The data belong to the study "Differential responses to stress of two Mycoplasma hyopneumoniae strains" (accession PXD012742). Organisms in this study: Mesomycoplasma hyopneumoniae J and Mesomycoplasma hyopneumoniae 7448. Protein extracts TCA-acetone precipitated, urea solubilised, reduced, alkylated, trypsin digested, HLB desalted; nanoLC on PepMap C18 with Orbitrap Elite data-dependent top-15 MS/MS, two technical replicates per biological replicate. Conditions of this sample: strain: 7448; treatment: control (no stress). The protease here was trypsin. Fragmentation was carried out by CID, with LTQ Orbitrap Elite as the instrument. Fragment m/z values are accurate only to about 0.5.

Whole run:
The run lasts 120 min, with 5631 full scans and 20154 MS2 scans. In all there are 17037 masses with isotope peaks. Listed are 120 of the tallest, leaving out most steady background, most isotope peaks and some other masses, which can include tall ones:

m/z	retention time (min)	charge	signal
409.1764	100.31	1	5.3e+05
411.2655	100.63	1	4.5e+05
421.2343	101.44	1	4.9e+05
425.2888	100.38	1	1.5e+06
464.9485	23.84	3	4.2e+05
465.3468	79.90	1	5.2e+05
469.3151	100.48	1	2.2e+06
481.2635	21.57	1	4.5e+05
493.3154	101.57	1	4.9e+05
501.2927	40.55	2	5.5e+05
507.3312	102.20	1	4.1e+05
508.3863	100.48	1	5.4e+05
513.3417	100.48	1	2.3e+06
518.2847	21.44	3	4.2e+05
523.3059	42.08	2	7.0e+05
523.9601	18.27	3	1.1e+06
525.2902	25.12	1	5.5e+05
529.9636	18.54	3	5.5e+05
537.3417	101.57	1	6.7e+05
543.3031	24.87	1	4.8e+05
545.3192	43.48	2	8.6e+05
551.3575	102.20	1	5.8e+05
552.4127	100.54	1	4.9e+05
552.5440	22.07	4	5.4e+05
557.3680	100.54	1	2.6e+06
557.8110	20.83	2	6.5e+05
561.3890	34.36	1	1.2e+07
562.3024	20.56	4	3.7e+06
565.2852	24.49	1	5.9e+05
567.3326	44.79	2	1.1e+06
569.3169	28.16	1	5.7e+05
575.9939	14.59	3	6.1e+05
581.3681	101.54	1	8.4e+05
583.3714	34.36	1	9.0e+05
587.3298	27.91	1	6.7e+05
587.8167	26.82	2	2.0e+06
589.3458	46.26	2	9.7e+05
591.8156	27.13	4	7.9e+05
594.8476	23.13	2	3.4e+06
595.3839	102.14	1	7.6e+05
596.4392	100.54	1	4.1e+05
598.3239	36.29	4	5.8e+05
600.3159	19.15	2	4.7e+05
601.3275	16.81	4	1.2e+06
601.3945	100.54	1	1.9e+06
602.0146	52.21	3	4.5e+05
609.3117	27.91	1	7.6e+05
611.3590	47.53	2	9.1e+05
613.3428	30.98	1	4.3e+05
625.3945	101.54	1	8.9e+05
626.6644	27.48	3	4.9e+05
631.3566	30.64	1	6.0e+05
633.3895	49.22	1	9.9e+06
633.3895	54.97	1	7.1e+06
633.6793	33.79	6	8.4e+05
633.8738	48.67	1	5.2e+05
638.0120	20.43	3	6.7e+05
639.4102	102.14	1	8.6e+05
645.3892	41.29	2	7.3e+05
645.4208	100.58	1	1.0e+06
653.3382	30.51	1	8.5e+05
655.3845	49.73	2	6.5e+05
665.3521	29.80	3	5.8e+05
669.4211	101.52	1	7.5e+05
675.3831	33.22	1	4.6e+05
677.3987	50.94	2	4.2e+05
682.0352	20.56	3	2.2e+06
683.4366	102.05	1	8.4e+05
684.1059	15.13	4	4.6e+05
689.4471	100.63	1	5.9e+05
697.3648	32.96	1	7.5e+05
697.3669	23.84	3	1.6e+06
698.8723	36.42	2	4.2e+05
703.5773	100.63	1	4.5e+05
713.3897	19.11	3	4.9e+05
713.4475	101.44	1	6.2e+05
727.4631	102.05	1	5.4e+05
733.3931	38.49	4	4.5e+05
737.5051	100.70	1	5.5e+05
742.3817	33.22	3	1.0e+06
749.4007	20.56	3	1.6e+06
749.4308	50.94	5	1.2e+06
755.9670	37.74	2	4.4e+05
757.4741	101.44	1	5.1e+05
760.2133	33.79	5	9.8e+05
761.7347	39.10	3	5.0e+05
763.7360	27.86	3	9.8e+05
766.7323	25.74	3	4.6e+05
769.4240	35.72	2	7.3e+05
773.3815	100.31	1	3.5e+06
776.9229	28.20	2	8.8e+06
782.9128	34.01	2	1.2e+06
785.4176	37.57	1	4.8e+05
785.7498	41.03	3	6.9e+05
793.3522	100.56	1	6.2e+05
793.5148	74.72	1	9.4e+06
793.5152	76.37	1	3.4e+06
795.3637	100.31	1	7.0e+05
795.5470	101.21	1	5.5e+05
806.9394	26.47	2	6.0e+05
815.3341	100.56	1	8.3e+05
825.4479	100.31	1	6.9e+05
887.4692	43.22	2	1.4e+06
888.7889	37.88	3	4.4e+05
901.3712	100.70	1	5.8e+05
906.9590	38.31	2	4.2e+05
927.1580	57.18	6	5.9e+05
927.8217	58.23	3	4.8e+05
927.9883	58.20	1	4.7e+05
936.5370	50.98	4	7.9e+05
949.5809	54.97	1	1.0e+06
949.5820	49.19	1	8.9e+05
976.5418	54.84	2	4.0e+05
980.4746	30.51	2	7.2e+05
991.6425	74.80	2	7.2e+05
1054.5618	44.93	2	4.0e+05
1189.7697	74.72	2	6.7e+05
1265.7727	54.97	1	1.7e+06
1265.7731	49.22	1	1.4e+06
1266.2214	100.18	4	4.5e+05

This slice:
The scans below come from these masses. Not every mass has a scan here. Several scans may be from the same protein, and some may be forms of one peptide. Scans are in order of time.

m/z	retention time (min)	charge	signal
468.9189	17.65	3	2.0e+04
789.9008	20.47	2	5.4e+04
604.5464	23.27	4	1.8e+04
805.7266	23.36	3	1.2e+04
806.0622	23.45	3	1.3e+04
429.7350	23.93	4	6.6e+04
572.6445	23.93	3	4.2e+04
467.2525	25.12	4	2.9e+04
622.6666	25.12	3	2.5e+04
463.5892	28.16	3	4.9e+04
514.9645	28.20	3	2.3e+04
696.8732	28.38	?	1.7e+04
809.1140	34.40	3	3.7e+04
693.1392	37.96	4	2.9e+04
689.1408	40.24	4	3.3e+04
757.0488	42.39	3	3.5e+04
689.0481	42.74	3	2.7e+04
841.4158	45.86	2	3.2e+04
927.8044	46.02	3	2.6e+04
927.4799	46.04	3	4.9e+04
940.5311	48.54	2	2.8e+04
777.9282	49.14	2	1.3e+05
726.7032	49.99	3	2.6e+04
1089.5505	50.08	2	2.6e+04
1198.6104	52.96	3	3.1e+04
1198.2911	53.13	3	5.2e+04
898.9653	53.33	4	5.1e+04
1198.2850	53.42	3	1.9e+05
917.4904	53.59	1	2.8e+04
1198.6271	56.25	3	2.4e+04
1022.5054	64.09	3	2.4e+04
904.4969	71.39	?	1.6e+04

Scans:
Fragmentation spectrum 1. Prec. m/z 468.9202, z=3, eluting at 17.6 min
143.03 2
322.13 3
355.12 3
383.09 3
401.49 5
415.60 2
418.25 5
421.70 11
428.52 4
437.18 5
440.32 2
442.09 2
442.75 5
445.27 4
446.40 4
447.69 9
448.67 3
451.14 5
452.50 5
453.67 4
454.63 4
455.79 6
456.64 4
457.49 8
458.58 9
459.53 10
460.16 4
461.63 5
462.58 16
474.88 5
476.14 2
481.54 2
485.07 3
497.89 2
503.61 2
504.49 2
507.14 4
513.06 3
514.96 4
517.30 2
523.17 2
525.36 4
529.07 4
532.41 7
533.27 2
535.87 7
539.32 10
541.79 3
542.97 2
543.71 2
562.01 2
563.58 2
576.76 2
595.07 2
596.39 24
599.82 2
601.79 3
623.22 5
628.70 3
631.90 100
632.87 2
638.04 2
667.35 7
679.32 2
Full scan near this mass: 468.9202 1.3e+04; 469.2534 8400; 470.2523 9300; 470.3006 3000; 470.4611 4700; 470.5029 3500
Annotated peaks: 631.90 y10(2+), 596.39 y9(2+), 421.70 y10(3+), 539.32 y8(2+), 532.41 y4, 322.13 y2, 143.03 b2, 533.27 y4 iso1, 679.32 y5
Best candidate: AAANELRM[+15.9949]PLFR
ID confidence: confident
Protein: Enolase (eno, Q4A8B5)

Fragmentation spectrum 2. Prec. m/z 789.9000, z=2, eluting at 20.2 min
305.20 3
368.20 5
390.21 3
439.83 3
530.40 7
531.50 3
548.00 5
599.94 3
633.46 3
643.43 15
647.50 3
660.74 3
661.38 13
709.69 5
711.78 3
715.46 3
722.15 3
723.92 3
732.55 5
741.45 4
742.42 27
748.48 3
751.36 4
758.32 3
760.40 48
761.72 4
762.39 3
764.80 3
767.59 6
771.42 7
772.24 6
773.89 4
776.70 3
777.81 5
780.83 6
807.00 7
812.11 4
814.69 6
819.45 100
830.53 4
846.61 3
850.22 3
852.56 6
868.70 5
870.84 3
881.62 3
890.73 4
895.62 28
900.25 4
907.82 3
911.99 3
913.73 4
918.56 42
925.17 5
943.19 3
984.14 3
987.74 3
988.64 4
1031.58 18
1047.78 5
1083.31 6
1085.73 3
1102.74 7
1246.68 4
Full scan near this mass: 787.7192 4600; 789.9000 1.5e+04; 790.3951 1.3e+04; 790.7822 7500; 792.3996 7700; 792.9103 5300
Annotated peaks: 819.45 y9, 760.40 b9, 918.56 y10, 742.42 b9-H2O, 1031.58 y11, 643.43 b8-H2O, 661.38 b8, 1246.68 y14, 390.21 b5, 633.46 a8, 305.20 a4
Best candidate: AGGFGSAIVPSGASTGSR
ID confidence: probable
Protein: Enolase (eno, Q4A8B5)

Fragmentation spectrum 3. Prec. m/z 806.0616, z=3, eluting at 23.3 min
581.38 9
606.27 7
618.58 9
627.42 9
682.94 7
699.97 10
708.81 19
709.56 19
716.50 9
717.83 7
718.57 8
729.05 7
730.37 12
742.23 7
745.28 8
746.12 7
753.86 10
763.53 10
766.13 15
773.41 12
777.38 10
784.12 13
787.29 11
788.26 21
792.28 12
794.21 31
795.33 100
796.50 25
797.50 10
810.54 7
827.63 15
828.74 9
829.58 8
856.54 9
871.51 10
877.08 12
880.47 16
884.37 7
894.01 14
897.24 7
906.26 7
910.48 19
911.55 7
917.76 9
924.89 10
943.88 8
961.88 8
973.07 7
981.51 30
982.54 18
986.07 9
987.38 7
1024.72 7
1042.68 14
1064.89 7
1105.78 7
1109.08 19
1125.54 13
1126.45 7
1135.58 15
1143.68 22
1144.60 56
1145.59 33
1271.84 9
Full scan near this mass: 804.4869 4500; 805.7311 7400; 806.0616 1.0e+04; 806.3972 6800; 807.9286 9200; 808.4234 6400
Annotated peaks: 795.33 y13(2+), 1145.59 y9, 796.50 y6, 1143.68 b10, 982.54 y8, 827.63 b7, 1042.68 b9, 797.50 y6 iso1, 828.74 b7 iso1, 627.42 b11-H2O(2+), 1271.84 b11, 961.88 b16(2+), 810.54 b7-NH3
Best candidate: EALELRDTNTKYADN[+0.9840]WYGQK
ID confidence: possible
Competing matches: EALELRDTNTKYADNWYGQ[+0.9840]K, unlikely; EALELRDTNTKYADNWYGQK via the M+1 peak, unlikely
Protein: Enolase (eno, Q4A8B5)

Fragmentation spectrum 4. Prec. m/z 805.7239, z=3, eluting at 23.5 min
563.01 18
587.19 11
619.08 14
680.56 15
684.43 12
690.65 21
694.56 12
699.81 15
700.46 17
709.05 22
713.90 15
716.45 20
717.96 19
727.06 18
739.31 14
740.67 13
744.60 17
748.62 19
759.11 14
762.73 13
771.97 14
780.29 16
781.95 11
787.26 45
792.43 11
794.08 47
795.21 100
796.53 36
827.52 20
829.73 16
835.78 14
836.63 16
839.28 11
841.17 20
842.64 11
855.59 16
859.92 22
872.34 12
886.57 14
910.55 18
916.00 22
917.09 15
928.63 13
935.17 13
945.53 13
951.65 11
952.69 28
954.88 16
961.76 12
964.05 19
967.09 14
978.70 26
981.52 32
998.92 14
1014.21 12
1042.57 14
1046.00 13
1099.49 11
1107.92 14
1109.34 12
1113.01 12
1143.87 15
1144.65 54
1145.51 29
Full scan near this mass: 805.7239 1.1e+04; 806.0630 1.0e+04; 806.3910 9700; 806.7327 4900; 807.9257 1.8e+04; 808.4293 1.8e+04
Annotated peaks: 795.21 y13(2+) or y6, 1144.65 y9, 981.52 y8, 1145.51 y9 iso1, 827.52 b7, 717.96 b12(2+), 910.55 y7 or b8-H2O, 744.60 y12(2+) or b13-H2O(2+), 1042.57 b9 or b17(2+), 928.63 b8
Best candidate: EALELRDTNTKYADNWYGQK
ID confidence: probable
Protein: Enolase (eno, Q4A8B5)

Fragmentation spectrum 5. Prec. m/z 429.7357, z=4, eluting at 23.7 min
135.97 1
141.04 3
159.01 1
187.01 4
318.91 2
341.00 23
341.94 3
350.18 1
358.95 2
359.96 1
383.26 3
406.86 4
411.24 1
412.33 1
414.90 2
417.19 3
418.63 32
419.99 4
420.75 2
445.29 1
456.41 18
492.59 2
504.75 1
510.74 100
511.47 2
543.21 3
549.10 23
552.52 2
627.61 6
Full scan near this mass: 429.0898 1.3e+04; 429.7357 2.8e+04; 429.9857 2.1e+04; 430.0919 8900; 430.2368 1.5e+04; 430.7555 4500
Annotated peaks: 510.74 y12(3+), 418.63 y10(3+), 549.10 y13(3+), 456.41 y7(2+) or y11(3+), 627.61 y10(2+), 187.01 b2, 406.86 y6(2+)
Best candidate: ADYIGREVFYNLKK
ID confidence: probable
Protein: Enolase (eno, Q4A8B5)

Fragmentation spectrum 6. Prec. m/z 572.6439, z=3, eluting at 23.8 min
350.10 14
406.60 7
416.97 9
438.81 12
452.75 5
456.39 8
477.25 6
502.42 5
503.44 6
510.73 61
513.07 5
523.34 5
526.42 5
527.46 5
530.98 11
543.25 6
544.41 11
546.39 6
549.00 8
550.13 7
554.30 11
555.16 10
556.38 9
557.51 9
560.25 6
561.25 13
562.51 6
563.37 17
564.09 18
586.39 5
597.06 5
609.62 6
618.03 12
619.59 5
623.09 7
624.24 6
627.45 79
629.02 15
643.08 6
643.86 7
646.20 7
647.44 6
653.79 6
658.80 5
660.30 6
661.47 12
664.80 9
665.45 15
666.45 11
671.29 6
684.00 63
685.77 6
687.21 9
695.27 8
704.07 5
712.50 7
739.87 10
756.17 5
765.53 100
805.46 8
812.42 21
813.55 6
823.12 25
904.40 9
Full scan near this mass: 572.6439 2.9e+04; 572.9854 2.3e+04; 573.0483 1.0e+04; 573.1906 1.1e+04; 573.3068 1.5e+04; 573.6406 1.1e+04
Annotated peaks: 765.53 y12(2+), 627.45 y10(2+), 684.00 y11(2+), 510.73 y12(3+), 823.12 y13(2+), 812.42 y6, 665.45 y5, 350.10 b3, 904.40 b8, 664.80 b11(2+), 805.46 b7, 813.55 y6 iso1, 526.42 b9(2+), 502.42 y4, 452.75 b8(2+)
Best candidate: ADYIGREVFYNLKK
ID confidence: confident
Protein: Enolase (eno, Q4A8B5)

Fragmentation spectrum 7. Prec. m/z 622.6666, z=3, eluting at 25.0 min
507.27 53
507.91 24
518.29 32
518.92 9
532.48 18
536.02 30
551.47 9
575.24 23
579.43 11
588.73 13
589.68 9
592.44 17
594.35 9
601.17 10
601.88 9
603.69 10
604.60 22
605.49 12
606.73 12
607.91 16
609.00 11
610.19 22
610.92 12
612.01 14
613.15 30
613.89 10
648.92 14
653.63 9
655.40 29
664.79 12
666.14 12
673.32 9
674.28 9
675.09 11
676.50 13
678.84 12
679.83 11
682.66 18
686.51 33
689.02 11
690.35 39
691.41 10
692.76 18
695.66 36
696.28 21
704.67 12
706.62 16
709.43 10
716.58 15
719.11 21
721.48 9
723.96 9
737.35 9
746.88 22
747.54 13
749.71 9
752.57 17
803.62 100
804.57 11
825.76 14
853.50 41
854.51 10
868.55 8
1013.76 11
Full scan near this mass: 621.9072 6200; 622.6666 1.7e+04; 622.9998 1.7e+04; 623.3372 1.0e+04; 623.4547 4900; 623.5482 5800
Annotated peaks: 803.62 y7 or y14(2+), 507.27 y9(2+), 853.50 b7, 690.35 y6, 536.02 y14(3+), 575.24 y5, 532.48 b9(2+), 1013.76 y9, 854.51 b7 iso1, 691.41 y6 iso1
Best candidate: MEIKVDHPLIDSEIAR
ID confidence: confident
Protein: Uracil phosphoribosyltransferase (upp, Q4A7J7)

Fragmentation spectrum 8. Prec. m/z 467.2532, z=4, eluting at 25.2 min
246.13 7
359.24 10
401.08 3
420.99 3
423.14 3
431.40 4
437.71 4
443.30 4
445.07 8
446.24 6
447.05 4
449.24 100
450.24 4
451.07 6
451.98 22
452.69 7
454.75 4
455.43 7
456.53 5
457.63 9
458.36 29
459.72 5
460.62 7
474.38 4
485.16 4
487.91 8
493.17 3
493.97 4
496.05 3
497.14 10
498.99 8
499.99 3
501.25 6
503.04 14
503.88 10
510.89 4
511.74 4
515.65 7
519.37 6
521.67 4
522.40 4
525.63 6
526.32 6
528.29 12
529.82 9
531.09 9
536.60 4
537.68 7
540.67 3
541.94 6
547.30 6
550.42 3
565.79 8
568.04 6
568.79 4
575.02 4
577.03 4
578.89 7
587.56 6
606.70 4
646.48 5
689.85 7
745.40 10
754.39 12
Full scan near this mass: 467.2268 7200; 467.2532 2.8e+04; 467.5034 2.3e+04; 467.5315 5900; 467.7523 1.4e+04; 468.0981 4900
Annotated peaks: 754.39 b13(2+), 359.24 y3, 745.40 b13-H2O(2+), 246.13 y2
Best candidate: MEIKVDHPLIDSEIAR
ID confidence: probable
Protein: Uracil phosphoribosyltransferase (upp, Q4A7J7)

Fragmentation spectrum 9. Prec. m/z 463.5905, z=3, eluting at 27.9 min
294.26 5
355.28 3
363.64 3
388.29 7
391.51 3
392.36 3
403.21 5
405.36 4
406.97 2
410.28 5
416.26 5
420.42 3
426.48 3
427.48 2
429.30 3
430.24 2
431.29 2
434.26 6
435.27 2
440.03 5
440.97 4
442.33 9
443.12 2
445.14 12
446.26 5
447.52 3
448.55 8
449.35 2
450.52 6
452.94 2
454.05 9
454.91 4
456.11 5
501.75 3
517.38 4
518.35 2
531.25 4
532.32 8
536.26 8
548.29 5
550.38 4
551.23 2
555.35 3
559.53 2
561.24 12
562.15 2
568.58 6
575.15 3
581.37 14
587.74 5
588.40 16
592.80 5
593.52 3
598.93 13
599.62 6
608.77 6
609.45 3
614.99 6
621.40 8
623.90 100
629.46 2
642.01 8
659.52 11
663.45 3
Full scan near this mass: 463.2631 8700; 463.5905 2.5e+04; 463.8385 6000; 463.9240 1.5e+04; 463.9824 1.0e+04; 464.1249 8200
Against scan 1, this peptide measures about 15.99 Da lighter. Recurring here: that scan's y4. Moved by the same mass, divided by the ion's charge: scan 1's y5 to 663.45, y9(2+) to 588.40, y10(2+) to 623.90.
Annotated peaks: 623.90 y10(2+), 588.40 y9(2+), 598.93 b11-H2O(2+), 659.52 y11(2+), 532.32 y4, 663.45 y5
Best candidate: AAANELRMPLFR
ID confidence: confident
Protein: Enolase (eno, Q4A8B5)

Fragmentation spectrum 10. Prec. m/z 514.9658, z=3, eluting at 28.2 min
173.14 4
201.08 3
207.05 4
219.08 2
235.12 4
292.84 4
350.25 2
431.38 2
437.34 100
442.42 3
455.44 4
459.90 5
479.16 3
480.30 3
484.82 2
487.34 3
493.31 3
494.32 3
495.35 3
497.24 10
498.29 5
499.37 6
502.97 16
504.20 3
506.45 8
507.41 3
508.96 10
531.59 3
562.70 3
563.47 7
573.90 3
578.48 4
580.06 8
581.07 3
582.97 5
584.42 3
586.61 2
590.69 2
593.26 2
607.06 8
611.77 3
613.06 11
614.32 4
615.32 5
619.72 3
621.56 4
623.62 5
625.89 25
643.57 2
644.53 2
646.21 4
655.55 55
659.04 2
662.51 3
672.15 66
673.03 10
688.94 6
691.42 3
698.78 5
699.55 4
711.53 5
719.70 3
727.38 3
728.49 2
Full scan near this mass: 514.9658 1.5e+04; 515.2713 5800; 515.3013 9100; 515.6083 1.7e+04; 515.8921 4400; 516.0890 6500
Annotated peaks: 672.15 y12(2+), 508.96 p-H2O(3+), 201.08 b2, 487.34 y4, 584.42 y5
Best candidate: SLTDNTLVDPLKVK
ID confidence: confident
Protein: Lipoprotein (MHP7448_0333, Q4A834)

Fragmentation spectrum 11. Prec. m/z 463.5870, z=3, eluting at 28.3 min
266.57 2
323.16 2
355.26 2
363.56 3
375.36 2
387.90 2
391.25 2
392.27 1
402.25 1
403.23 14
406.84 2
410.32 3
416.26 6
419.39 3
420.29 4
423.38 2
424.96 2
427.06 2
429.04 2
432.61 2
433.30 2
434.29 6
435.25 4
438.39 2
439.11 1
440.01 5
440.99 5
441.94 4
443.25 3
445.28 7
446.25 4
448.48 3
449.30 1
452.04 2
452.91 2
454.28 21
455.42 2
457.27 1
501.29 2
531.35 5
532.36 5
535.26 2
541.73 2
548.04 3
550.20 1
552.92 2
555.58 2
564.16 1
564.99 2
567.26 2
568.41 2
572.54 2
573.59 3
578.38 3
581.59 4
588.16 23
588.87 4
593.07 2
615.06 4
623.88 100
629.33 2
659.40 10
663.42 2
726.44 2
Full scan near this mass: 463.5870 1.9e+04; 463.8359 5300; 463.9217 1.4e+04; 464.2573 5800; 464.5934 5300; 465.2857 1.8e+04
Same precursor as scan 9 and at about the same time. Shared peaks include that scan's y9(2+), y10(2+) and y11(2+).
Annotated peaks: 623.88 y10(2+), 588.16 y9(2+), 659.40 y11(2+), 531.35 y8(2+)
Best candidate: AAANELRMPLFR
ID confidence: confident
Protein: Enolase (eno, Q4A8B5)

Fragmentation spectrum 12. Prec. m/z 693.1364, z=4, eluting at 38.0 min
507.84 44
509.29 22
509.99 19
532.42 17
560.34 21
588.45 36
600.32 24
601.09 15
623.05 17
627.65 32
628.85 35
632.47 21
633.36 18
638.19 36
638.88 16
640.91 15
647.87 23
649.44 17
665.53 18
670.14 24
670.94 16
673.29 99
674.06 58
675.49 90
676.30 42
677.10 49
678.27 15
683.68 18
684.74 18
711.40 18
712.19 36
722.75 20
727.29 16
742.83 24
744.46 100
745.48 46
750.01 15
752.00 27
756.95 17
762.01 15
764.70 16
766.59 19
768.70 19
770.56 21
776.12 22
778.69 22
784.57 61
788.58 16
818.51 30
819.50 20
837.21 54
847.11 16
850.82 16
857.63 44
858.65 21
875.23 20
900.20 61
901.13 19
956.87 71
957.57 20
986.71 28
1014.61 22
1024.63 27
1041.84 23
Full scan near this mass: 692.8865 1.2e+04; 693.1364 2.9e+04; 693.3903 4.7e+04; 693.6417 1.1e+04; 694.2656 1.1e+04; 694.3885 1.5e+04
Annotated peaks: 744.46 y8, 675.49 b6, 956.87 b18(2+), 745.48 y8 iso1, 857.63 y9, 676.30 b6 iso1, 588.45 y6, 600.32 b5-H2O, 1041.84 y11, 858.65 y9 iso1, 623.05 b11(2+)
Best candidate: M[+15.9949]IELDGTPNKEKLGAN[+0.9840]AILGVSLAVAK
ID confidence: unlikely
Competing matches: M[+15.9949]IELDGTPN[+0.9840]KEKLGANAILGVSLAVAK, unlikely; M[+15.9949]IELDGTPNKEKLGANAILGVSLAVAK via the M+1 peak, unlikely
Protein: Enolase (eno, Q4A8B5)

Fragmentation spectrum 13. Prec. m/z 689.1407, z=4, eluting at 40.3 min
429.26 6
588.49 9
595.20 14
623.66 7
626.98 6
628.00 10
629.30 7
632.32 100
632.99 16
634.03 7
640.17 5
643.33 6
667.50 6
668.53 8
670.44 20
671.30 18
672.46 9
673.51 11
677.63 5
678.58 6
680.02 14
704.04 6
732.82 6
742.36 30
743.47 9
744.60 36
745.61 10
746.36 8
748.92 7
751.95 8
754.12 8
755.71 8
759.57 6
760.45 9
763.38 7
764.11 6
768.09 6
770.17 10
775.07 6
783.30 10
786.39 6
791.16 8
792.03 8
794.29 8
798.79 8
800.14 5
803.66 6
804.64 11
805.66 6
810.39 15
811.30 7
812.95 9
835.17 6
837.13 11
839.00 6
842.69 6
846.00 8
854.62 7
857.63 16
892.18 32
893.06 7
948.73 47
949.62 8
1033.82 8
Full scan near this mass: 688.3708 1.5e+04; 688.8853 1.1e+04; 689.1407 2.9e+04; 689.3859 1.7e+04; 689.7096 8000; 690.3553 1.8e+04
Annotated peaks: 948.73 b18(2+) or y19(2+), 744.60 y8, 742.36 b7-H2O, 857.63 y9, 632.99 y19(3+) or b18(3+), 595.20 b17(3+) or y18(3+), 837.13 y25(3+), 745.61 y8 iso1, 760.45 b7, 743.47 b7-H2O iso1, 588.49 y6, 1033.82 b20(2+), 764.11 b14(2+)
Best candidate: MIELDGTPNKEKLGANAILGVSLAVAK via the M+1 peak
ID confidence: possible
Competing matches: MIELDGTPNKEKLGAN[+0.9840]AILGVSLAVAK, unlikely; MIELDGTPN[+0.9840]KEKLGANAILGVSLAVAK, unlikely
Protein: Enolase (eno, Q4A8B5)

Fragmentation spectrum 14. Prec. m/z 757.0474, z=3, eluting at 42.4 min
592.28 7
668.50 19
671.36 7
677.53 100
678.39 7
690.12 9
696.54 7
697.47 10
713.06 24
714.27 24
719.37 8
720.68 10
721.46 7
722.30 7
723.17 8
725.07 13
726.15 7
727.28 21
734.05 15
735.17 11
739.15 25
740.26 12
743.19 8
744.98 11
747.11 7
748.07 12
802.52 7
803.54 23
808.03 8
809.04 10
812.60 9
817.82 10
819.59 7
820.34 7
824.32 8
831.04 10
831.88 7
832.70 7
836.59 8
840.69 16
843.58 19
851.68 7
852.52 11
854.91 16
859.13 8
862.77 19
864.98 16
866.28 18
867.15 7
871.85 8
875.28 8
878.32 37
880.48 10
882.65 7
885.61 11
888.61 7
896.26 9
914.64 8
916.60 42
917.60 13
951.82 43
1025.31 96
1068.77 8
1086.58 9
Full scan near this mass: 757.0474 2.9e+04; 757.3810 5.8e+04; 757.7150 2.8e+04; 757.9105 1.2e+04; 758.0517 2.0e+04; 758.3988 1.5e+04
Annotated peaks: 677.53 y13(2+), 1025.31 b19(2+), 951.82 b18(2+), 916.60 b8, 878.32 b17(2+), 714.27 b14(2+), 803.54 b7, 843.58 y7, 917.60 b8 iso1, 1086.58 y10, 914.64 y8, 1068.77 b20(2+), 671.36 y5
Best candidate: LNNKGYIIPGIGDAGDRFFSD
ID confidence: confident
Protein: Uracil phosphoribosyltransferase (upp, Q4A7J7)

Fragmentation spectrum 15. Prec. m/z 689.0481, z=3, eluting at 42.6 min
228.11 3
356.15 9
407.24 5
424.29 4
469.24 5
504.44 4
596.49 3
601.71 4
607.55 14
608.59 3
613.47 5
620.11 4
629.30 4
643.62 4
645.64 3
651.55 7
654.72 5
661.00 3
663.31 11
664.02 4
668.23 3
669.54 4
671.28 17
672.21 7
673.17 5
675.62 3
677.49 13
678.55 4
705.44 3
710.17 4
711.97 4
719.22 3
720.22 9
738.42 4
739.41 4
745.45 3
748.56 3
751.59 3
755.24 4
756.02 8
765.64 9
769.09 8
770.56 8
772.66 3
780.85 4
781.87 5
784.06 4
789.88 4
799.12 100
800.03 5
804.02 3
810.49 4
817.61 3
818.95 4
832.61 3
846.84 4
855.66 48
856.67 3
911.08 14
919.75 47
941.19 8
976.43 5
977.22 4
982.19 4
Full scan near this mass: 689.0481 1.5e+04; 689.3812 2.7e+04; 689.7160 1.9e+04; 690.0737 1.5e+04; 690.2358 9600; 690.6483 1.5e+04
Annotated peaks: 799.12 y15(2+), 855.66 y16(2+), 919.75 y17(2+), 607.55 y17-H2O(3+), 663.31 y12(2+), 720.22 y13(2+), 356.15 b3, 770.56 y14(2+), 469.24 b4, 228.11 b2, 596.49 y5
Best candidate: LNQIGTLSETLDAIHLAQK
ID confidence: confident
Protein: Enolase (eno, Q4A8B5)

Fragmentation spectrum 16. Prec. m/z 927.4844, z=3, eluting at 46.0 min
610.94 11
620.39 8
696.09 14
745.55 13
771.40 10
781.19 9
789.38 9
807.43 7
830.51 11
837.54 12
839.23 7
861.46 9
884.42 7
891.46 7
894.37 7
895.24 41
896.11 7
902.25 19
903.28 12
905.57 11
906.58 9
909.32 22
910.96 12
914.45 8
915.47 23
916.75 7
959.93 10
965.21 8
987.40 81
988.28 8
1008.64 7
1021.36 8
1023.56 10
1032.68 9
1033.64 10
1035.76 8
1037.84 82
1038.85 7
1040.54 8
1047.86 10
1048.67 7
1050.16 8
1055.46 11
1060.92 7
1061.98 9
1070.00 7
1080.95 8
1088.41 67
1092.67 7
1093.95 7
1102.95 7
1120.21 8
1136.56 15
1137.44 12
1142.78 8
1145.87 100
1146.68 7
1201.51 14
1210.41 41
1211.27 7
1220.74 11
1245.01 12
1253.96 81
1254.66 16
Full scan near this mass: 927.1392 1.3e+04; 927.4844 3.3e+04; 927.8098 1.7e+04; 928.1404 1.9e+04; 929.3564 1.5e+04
Annotated peaks: 1145.87 y23(2+), 1037.84 y21(2+), 987.40 y20(2+), 1253.96 y25(2+), 1088.41 y22(2+) or b11-H2O, 895.24 y18(2+), 1210.41 y24(2+), 696.09 y14(2+), 745.55 y15(2+), 837.54 y17(2+), 1220.74 y12, 959.93 b20(2+), 789.38 b8-H2O, 781.19 y16(2+), 861.46 y8, 1080.95 b22(2+), 620.39 y6
Best candidate: SGESEDTTIADLAVAVSSGQIKTGSLSR via the M+1 peak
ID confidence: confident
Protein: Enolase (eno, Q4A8B5)

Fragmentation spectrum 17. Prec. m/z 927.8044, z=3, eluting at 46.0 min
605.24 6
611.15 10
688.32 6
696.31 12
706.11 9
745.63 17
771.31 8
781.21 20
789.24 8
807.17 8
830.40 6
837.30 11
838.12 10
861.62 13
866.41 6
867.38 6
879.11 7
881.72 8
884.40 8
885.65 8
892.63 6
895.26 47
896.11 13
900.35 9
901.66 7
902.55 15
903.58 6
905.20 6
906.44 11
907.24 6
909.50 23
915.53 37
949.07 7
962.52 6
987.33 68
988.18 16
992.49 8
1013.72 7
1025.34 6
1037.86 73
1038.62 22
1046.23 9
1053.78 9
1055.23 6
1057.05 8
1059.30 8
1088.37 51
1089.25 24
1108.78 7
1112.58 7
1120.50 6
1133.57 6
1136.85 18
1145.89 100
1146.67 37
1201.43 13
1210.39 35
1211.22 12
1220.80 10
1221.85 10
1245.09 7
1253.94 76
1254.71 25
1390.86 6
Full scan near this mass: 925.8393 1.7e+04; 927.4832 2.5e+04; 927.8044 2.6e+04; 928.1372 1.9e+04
Annotated peaks: 1145.89 y23(2+), 1253.94 y25(2+), 1037.86 y21(2+), 987.33 y20(2+), 1088.37 y22(2+), 895.26 y18(2+), 1210.39 y24(2+), 781.21 y16(2+), 1136.85 y23-H2O(2+), 745.63 y15(2+), 861.62 y8, 1201.43 b12-H2O or y24-H2O(2+), 696.31 y14(2+), 837.30 y17(2+), 611.15 y12(2+), 1220.80 y12, 706.11 b7, 789.24 b8-H2O, 807.17 b8 or y24(3+), 688.32 b7-H2O, 867.38 b18(2+), 1390.86 y14, 1133.57 y11, 605.24 b6
Best candidate: SGESEDTTIADLAVAVSSGQIKTGSLSR via the M+2 peak
ID confidence: likely
Competing matches: SGESEDTTIADLAVAVSSGQ[+0.9840]IKTGSLSR via the M+1 peak, unlikely
Protein: Enolase (eno, Q4A8B5)

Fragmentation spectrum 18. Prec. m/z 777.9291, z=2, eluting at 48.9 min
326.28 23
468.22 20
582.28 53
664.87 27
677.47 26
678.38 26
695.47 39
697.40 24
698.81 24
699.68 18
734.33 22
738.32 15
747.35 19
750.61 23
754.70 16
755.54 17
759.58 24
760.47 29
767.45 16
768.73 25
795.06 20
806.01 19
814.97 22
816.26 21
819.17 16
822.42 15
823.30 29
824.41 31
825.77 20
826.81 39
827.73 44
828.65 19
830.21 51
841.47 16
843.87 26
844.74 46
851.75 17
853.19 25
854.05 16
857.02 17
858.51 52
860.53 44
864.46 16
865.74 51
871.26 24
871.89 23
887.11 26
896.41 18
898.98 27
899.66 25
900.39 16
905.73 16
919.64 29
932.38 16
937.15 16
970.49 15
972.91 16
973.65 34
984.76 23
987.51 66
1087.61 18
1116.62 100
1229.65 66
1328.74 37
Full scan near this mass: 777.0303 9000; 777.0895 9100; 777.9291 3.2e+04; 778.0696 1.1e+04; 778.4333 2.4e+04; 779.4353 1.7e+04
Annotated peaks: 1116.62 y9, 987.51 y8, 1229.65 y10, 582.28 y5, 858.51 y7, 860.53 b7, 695.47 y6, 1328.74 y11, 973.65 b8, 664.87 y11(2+), 678.38 y6-NH3, 677.47 y6-H2O, 697.40 b6, 326.28 b3, 468.22 y4, 1087.61 b9, 841.47 y7-NH3, 970.49 y8-NH3
Best candidate: LLVIEEYLNSYAK
ID confidence: confident
Protein: Enolase (eno, Q4A8B5)

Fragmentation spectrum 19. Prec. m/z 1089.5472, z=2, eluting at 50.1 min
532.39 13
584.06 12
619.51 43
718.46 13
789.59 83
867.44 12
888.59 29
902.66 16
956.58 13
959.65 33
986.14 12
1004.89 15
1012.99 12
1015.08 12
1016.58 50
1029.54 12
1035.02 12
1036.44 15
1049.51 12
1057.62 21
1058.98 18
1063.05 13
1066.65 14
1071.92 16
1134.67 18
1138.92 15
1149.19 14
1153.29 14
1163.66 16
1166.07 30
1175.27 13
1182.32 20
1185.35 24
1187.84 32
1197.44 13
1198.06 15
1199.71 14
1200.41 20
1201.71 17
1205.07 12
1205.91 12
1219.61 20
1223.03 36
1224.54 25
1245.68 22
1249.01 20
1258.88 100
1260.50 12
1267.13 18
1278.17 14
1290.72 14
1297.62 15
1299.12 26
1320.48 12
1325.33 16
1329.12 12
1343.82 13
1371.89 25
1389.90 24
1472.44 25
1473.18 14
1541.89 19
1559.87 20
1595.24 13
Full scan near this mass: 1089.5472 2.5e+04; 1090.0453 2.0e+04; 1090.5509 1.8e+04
Annotated peaks: 1258.88 y13, 789.59 y8, 619.51 y6, 959.65 y10, 1187.84 y12, 888.59 y9, 1371.89 y14, 1219.61 b12, 1559.87 b16, 1541.89 b16-H2O, 1201.71 b12-H2O, 1290.72 b13, 532.39 y5, 718.46 y7
Best candidate: SGESEDTTIADLAVAVSSGQIK
ID confidence: probable
Protein: Enolase (eno, Q4A8B5)

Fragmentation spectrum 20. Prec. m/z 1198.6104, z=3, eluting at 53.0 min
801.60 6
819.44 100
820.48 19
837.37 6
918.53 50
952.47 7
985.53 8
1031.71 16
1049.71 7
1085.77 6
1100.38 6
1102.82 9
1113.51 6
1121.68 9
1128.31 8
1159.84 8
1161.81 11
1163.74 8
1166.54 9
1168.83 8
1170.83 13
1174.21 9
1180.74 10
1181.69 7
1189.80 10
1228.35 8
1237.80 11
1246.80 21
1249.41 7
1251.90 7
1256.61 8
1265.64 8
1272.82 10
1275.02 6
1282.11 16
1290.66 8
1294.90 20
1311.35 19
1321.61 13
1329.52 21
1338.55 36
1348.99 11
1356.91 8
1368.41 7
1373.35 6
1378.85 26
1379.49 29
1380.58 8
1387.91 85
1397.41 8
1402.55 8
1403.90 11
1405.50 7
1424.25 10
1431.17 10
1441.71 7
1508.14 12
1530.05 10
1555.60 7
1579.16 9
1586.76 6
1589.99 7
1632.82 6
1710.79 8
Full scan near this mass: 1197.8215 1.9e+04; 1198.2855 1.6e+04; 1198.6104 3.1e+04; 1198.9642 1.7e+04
Annotated peaks: 819.44 y9, 1387.91 b27(2+), 918.53 y10, 1338.55 b26(2+), 1379.49 b27-H2O(2+), 1246.80 y14 or b24(2+), 820.48 y9 iso1, 1282.11 b25(2+), 1031.71 y11, 1237.80 b24-H2O(2+), 1180.74 b11-NH3, 1189.80 y13, 1579.16 b32-H2O(2+) or y18, 1102.82 y12, 1710.79 b35(2+), 1181.69 b11-NH3 iso1, 801.60 y9-H2O
Best candidate: EILDSRGN[+0.9840]PTIQVDVYTLAGGFGSAIVPSGASTGSR
ID confidence: unlikely
Competing matches: EILDSRGNPTIQVDVYTLAGGFGSAIVPSGASTGSR via the M+1 peak, unlikely; EILDSRGNPTIQ[+0.9840]VDVYTLAGGFGSAIVPSGASTGSR, unlikely
Protein: Enolase (eno, Q4A8B5), if the peptide is right

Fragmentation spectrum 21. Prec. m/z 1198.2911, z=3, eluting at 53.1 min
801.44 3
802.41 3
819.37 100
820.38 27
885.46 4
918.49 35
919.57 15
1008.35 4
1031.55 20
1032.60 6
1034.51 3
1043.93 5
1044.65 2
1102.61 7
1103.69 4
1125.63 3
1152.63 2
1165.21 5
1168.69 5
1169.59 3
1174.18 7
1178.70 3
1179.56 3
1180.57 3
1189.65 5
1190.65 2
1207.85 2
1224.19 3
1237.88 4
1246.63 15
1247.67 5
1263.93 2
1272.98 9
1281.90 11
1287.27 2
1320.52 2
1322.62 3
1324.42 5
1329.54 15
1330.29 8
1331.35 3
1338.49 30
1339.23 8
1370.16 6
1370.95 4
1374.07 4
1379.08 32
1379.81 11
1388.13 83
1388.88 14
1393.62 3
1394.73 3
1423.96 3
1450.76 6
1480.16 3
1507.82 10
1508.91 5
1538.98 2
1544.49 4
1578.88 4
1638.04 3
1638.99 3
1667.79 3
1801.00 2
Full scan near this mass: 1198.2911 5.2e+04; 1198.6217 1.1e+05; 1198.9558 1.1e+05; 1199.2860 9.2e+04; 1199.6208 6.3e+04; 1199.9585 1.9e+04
Relative to scan 2, this peptide measures about 2014.07 Da heavier. The peaks in common include that scan's y9, y10, y11 and y14.
Annotated peaks: 819.37 y9, 1388.13 b27(2+), 918.49 y10, 1379.08 b27-H2O(2+) or b27-NH3(2+), 1338.49 b26(2+), 820.38 y9 iso1, 1031.55 y11, 1329.54 b26-H2O(2+) or b26-NH3(2+), 919.57 y10 iso1, 1246.63 y14, 1281.90 b25(2+), 1507.82 y17, 1272.98 b25-H2O(2+) or b25-NH3(2+), 1174.18 b22(2+), 1102.61 y12, 1450.76 y16, 1032.60 y11 iso1, 1508.91 y17 iso1, 1168.69 a11, 1247.67 y14 iso1, 1189.65 y13, 1578.88 y18, 885.46 b8, 1103.69 y12 iso1, 801.44 y9-H2O, 1178.70 b11-H2O, 1179.56 b11-H2O iso1, 1801.00 b16, 1190.65 y13 iso1
Best candidate: EILDSRGNPTIQVDVYTLAGGFGSAIVPSGASTGSR
ID confidence: probable
Protein: Enolase (eno, Q4A8B5)

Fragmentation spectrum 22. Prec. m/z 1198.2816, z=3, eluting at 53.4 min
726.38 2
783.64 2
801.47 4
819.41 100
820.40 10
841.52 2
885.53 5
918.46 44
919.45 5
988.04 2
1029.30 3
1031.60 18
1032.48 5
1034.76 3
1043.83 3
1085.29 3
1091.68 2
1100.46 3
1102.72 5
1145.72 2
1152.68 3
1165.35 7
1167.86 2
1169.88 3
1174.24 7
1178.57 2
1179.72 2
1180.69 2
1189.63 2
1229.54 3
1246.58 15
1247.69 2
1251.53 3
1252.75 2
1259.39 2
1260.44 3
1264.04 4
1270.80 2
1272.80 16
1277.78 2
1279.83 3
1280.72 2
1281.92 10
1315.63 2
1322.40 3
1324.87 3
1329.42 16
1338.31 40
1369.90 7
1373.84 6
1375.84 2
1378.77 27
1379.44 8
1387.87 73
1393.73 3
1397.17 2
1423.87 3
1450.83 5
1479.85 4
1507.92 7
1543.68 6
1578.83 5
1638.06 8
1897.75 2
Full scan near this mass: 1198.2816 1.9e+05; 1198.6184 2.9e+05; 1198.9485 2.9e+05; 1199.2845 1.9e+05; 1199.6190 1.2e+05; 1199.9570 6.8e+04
Same precursor as scan 21 and at about the same time. Shared peaks include scan 21's y9, y10, y11, y12, y13, y16, y17 and y18.
Annotated peaks: 819.41 y9, 1387.87 b27(2+), 918.46 y10, 1338.31 b26(2+), 1378.77 b27-H2O(2+), 1031.60 y11, 1272.80 b25-H2O(2+), 1329.42 b26-H2O(2+), 1246.58 y14 or b24(2+), 1281.92 b25(2+), 820.40 y9 iso1, 1507.92 y17, 1174.24 b22(2+), 1102.72 y12, 885.53 b8, 1032.48 y11 iso1, 919.45 y10 iso1, 1450.83 y16, 1578.83 y18, 1479.85 b29(2+), 801.47 y9-H2O, 1393.73 y15, 1423.87 b13, 1043.83 b19(2+), 1324.87 b12, 1189.63 y13, 1179.72 b11-NH3, 1375.84 y15-H2O, 1180.69 b11-NH3 iso1
Best candidate: EILDSRGNPTIQVDVYTLAGGFGSAIVPSGASTGSR
ID confidence: probable
Protein: Enolase (eno, Q4A8B5)

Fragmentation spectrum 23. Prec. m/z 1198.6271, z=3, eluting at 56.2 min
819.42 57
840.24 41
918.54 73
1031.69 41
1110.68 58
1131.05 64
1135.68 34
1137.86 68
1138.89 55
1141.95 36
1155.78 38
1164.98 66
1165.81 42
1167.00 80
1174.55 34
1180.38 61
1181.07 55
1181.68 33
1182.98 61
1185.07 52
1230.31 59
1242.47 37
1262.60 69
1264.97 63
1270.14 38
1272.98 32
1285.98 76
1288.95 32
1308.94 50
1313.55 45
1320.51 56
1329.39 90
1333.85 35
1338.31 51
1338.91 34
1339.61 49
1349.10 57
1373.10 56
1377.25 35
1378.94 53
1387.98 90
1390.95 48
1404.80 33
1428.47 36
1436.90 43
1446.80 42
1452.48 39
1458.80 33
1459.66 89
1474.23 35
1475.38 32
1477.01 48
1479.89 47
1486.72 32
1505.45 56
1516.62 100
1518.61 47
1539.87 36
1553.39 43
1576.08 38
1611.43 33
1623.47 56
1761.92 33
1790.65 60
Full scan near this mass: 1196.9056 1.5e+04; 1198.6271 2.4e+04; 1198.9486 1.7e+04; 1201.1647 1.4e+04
Annotated peaks: 1387.98 b27(2+), 918.54 y10, 819.42 y9, 1338.31 b26(2+), 1479.89 b29(2+), 1518.61 y31(2+), 1031.69 y11
Best candidate: EILDSRGNPTIQVDVYTLAGGFGSAIVPSGASTGSR via the M+1 peak
ID confidence: unlikely
Competing matches: EILDSRGN[+0.9840]PTIQVDVYTLAGGFGSAIVPSGASTGSR, unlikely; EILDSRGNPTIQ[+0.9840]VDVYTLAGGFGSAIVPSGASTGSR, unlikely
Protein: Enolase (eno, Q4A8B5), if the peptide is right

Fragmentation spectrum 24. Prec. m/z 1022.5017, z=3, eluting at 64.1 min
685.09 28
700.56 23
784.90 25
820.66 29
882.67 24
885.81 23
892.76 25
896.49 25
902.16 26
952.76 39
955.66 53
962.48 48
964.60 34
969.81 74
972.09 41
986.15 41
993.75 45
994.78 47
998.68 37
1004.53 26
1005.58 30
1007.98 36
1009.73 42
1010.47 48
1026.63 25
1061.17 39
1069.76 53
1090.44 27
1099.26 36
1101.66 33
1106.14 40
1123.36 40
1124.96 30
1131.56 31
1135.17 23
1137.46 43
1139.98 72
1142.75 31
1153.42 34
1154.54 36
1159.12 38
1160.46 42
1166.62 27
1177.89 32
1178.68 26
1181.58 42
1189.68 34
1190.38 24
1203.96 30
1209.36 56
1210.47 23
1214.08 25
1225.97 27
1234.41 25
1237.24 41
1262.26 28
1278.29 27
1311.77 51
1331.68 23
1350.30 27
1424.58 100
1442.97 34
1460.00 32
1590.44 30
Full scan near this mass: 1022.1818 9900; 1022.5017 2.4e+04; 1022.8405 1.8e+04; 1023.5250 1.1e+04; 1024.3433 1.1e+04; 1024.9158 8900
Annotated peaks: 1424.58 b24(2+) or y12, 955.66 y8, 1069.76 y9, 1311.77 b22(2+), 1137.46 b19(2+), 1262.26 y21(2+), 885.81 b15(2+)
Best candidate: N[+0.9840]QADLDEKFEFSSEELLNYYGQLLAK
ID confidence: unlikely
Competing matches: NQADLDEKFEFSSEELLNYYGQLLAK via the M+1 peak, unlikely; NQ[+0.9840]ADLDEKFEFSSEELLNYYGQLLAK, unlikely
Protein: Enolase (eno, Q4A8B5), if the peptide is right

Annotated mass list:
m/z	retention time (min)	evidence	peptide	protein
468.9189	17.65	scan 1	AAANELRM[+15.9949]PLFR	eno
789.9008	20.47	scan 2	AGGFGSAIVPSGASTGSR	eno
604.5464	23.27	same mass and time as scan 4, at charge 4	EALELRDTNTKYADNWYGQK	eno
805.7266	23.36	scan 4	EALELRDTNTKYADNWYGQK	eno
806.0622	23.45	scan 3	EALELRDTNTKYADN[+0.9840]WYGQK (uncertain)	eno
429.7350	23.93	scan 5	ADYIGREVFYNLKK	eno
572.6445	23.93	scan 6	ADYIGREVFYNLKK	eno
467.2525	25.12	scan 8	MEIKVDHPLIDSEIAR	upp
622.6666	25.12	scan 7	MEIKVDHPLIDSEIAR	upp
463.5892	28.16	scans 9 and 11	AAANELRMPLFR	eno
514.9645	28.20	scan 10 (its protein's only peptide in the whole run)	SLTDNTLVDPLKVK	Lipoprotein (Q4A834) (rests on one peptide)
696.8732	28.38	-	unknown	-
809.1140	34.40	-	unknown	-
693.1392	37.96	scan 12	M[+15.9949]IELDGTPNKEKLGAN[+0.9840]AILGVSLAVAK (modification uncertain)	eno
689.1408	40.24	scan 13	MIELDGTPNKEKLGANAILGVSLAVAK via the M+1 peak (modification uncertain)	eno
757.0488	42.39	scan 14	LNNKGYIIPGIGDAGDRFFSD	upp
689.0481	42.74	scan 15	LNQIGTLSETLDAIHLAQK	eno
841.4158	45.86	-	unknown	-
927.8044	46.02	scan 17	SGESEDTTIADLAVAVSSGQIKTGSLSR via the M+2 peak (uncertain)	eno
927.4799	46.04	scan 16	SGESEDTTIADLAVAVSSGQIKTGSLSR via the M+1 peak	eno
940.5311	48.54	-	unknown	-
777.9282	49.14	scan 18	LLVIEEYLNSYAK	eno
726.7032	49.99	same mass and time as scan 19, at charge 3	SGESEDTTIADLAVAVSSGQIK	eno
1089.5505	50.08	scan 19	SGESEDTTIADLAVAVSSGQIK	eno
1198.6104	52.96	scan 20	EILDSRGN[+0.9840]PTIQVDVYTLAGGFGSAIVPSGASTGSR (only a guess)	eno, if the peptide is right
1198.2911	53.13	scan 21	EILDSRGNPTIQVDVYTLAGGFGSAIVPSGASTGSR	eno
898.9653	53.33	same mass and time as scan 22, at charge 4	EILDSRGNPTIQVDVYTLAGGFGSAIVPSGASTGSR	eno
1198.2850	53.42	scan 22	EILDSRGNPTIQVDVYTLAGGFGSAIVPSGASTGSR	eno
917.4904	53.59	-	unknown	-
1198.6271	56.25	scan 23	EILDSRGNPTIQVDVYTLAGGFGSAIVPSGASTGSR via the M+1 peak (only a guess)	eno, if the peptide is right
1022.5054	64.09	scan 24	N[+0.9840]QADLDEKFEFSSEELLNYYGQLLAK (only a guess)	eno, if the peptide is right
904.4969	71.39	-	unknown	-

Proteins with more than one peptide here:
- Scans 1, 2, 3, 4, 5, 6, 9, 11, 12, 13, 15, 16, 17, 18, 19, 21 and 22: 10 peptides of Enolase (eno, Q4A8B5). These scans cover residues 11-66, 98-136, 360-378, 389-416 and 426-452 of its 452 residues. Scans 20, 23 and 24 may belong here too.
- Scans 7, 8 and 14: 2 peptides of Uracil phosphoribosyltransferase (upp, Q4A7J7). These scans cover residues 1-16 and 184-204 of its 204 residues.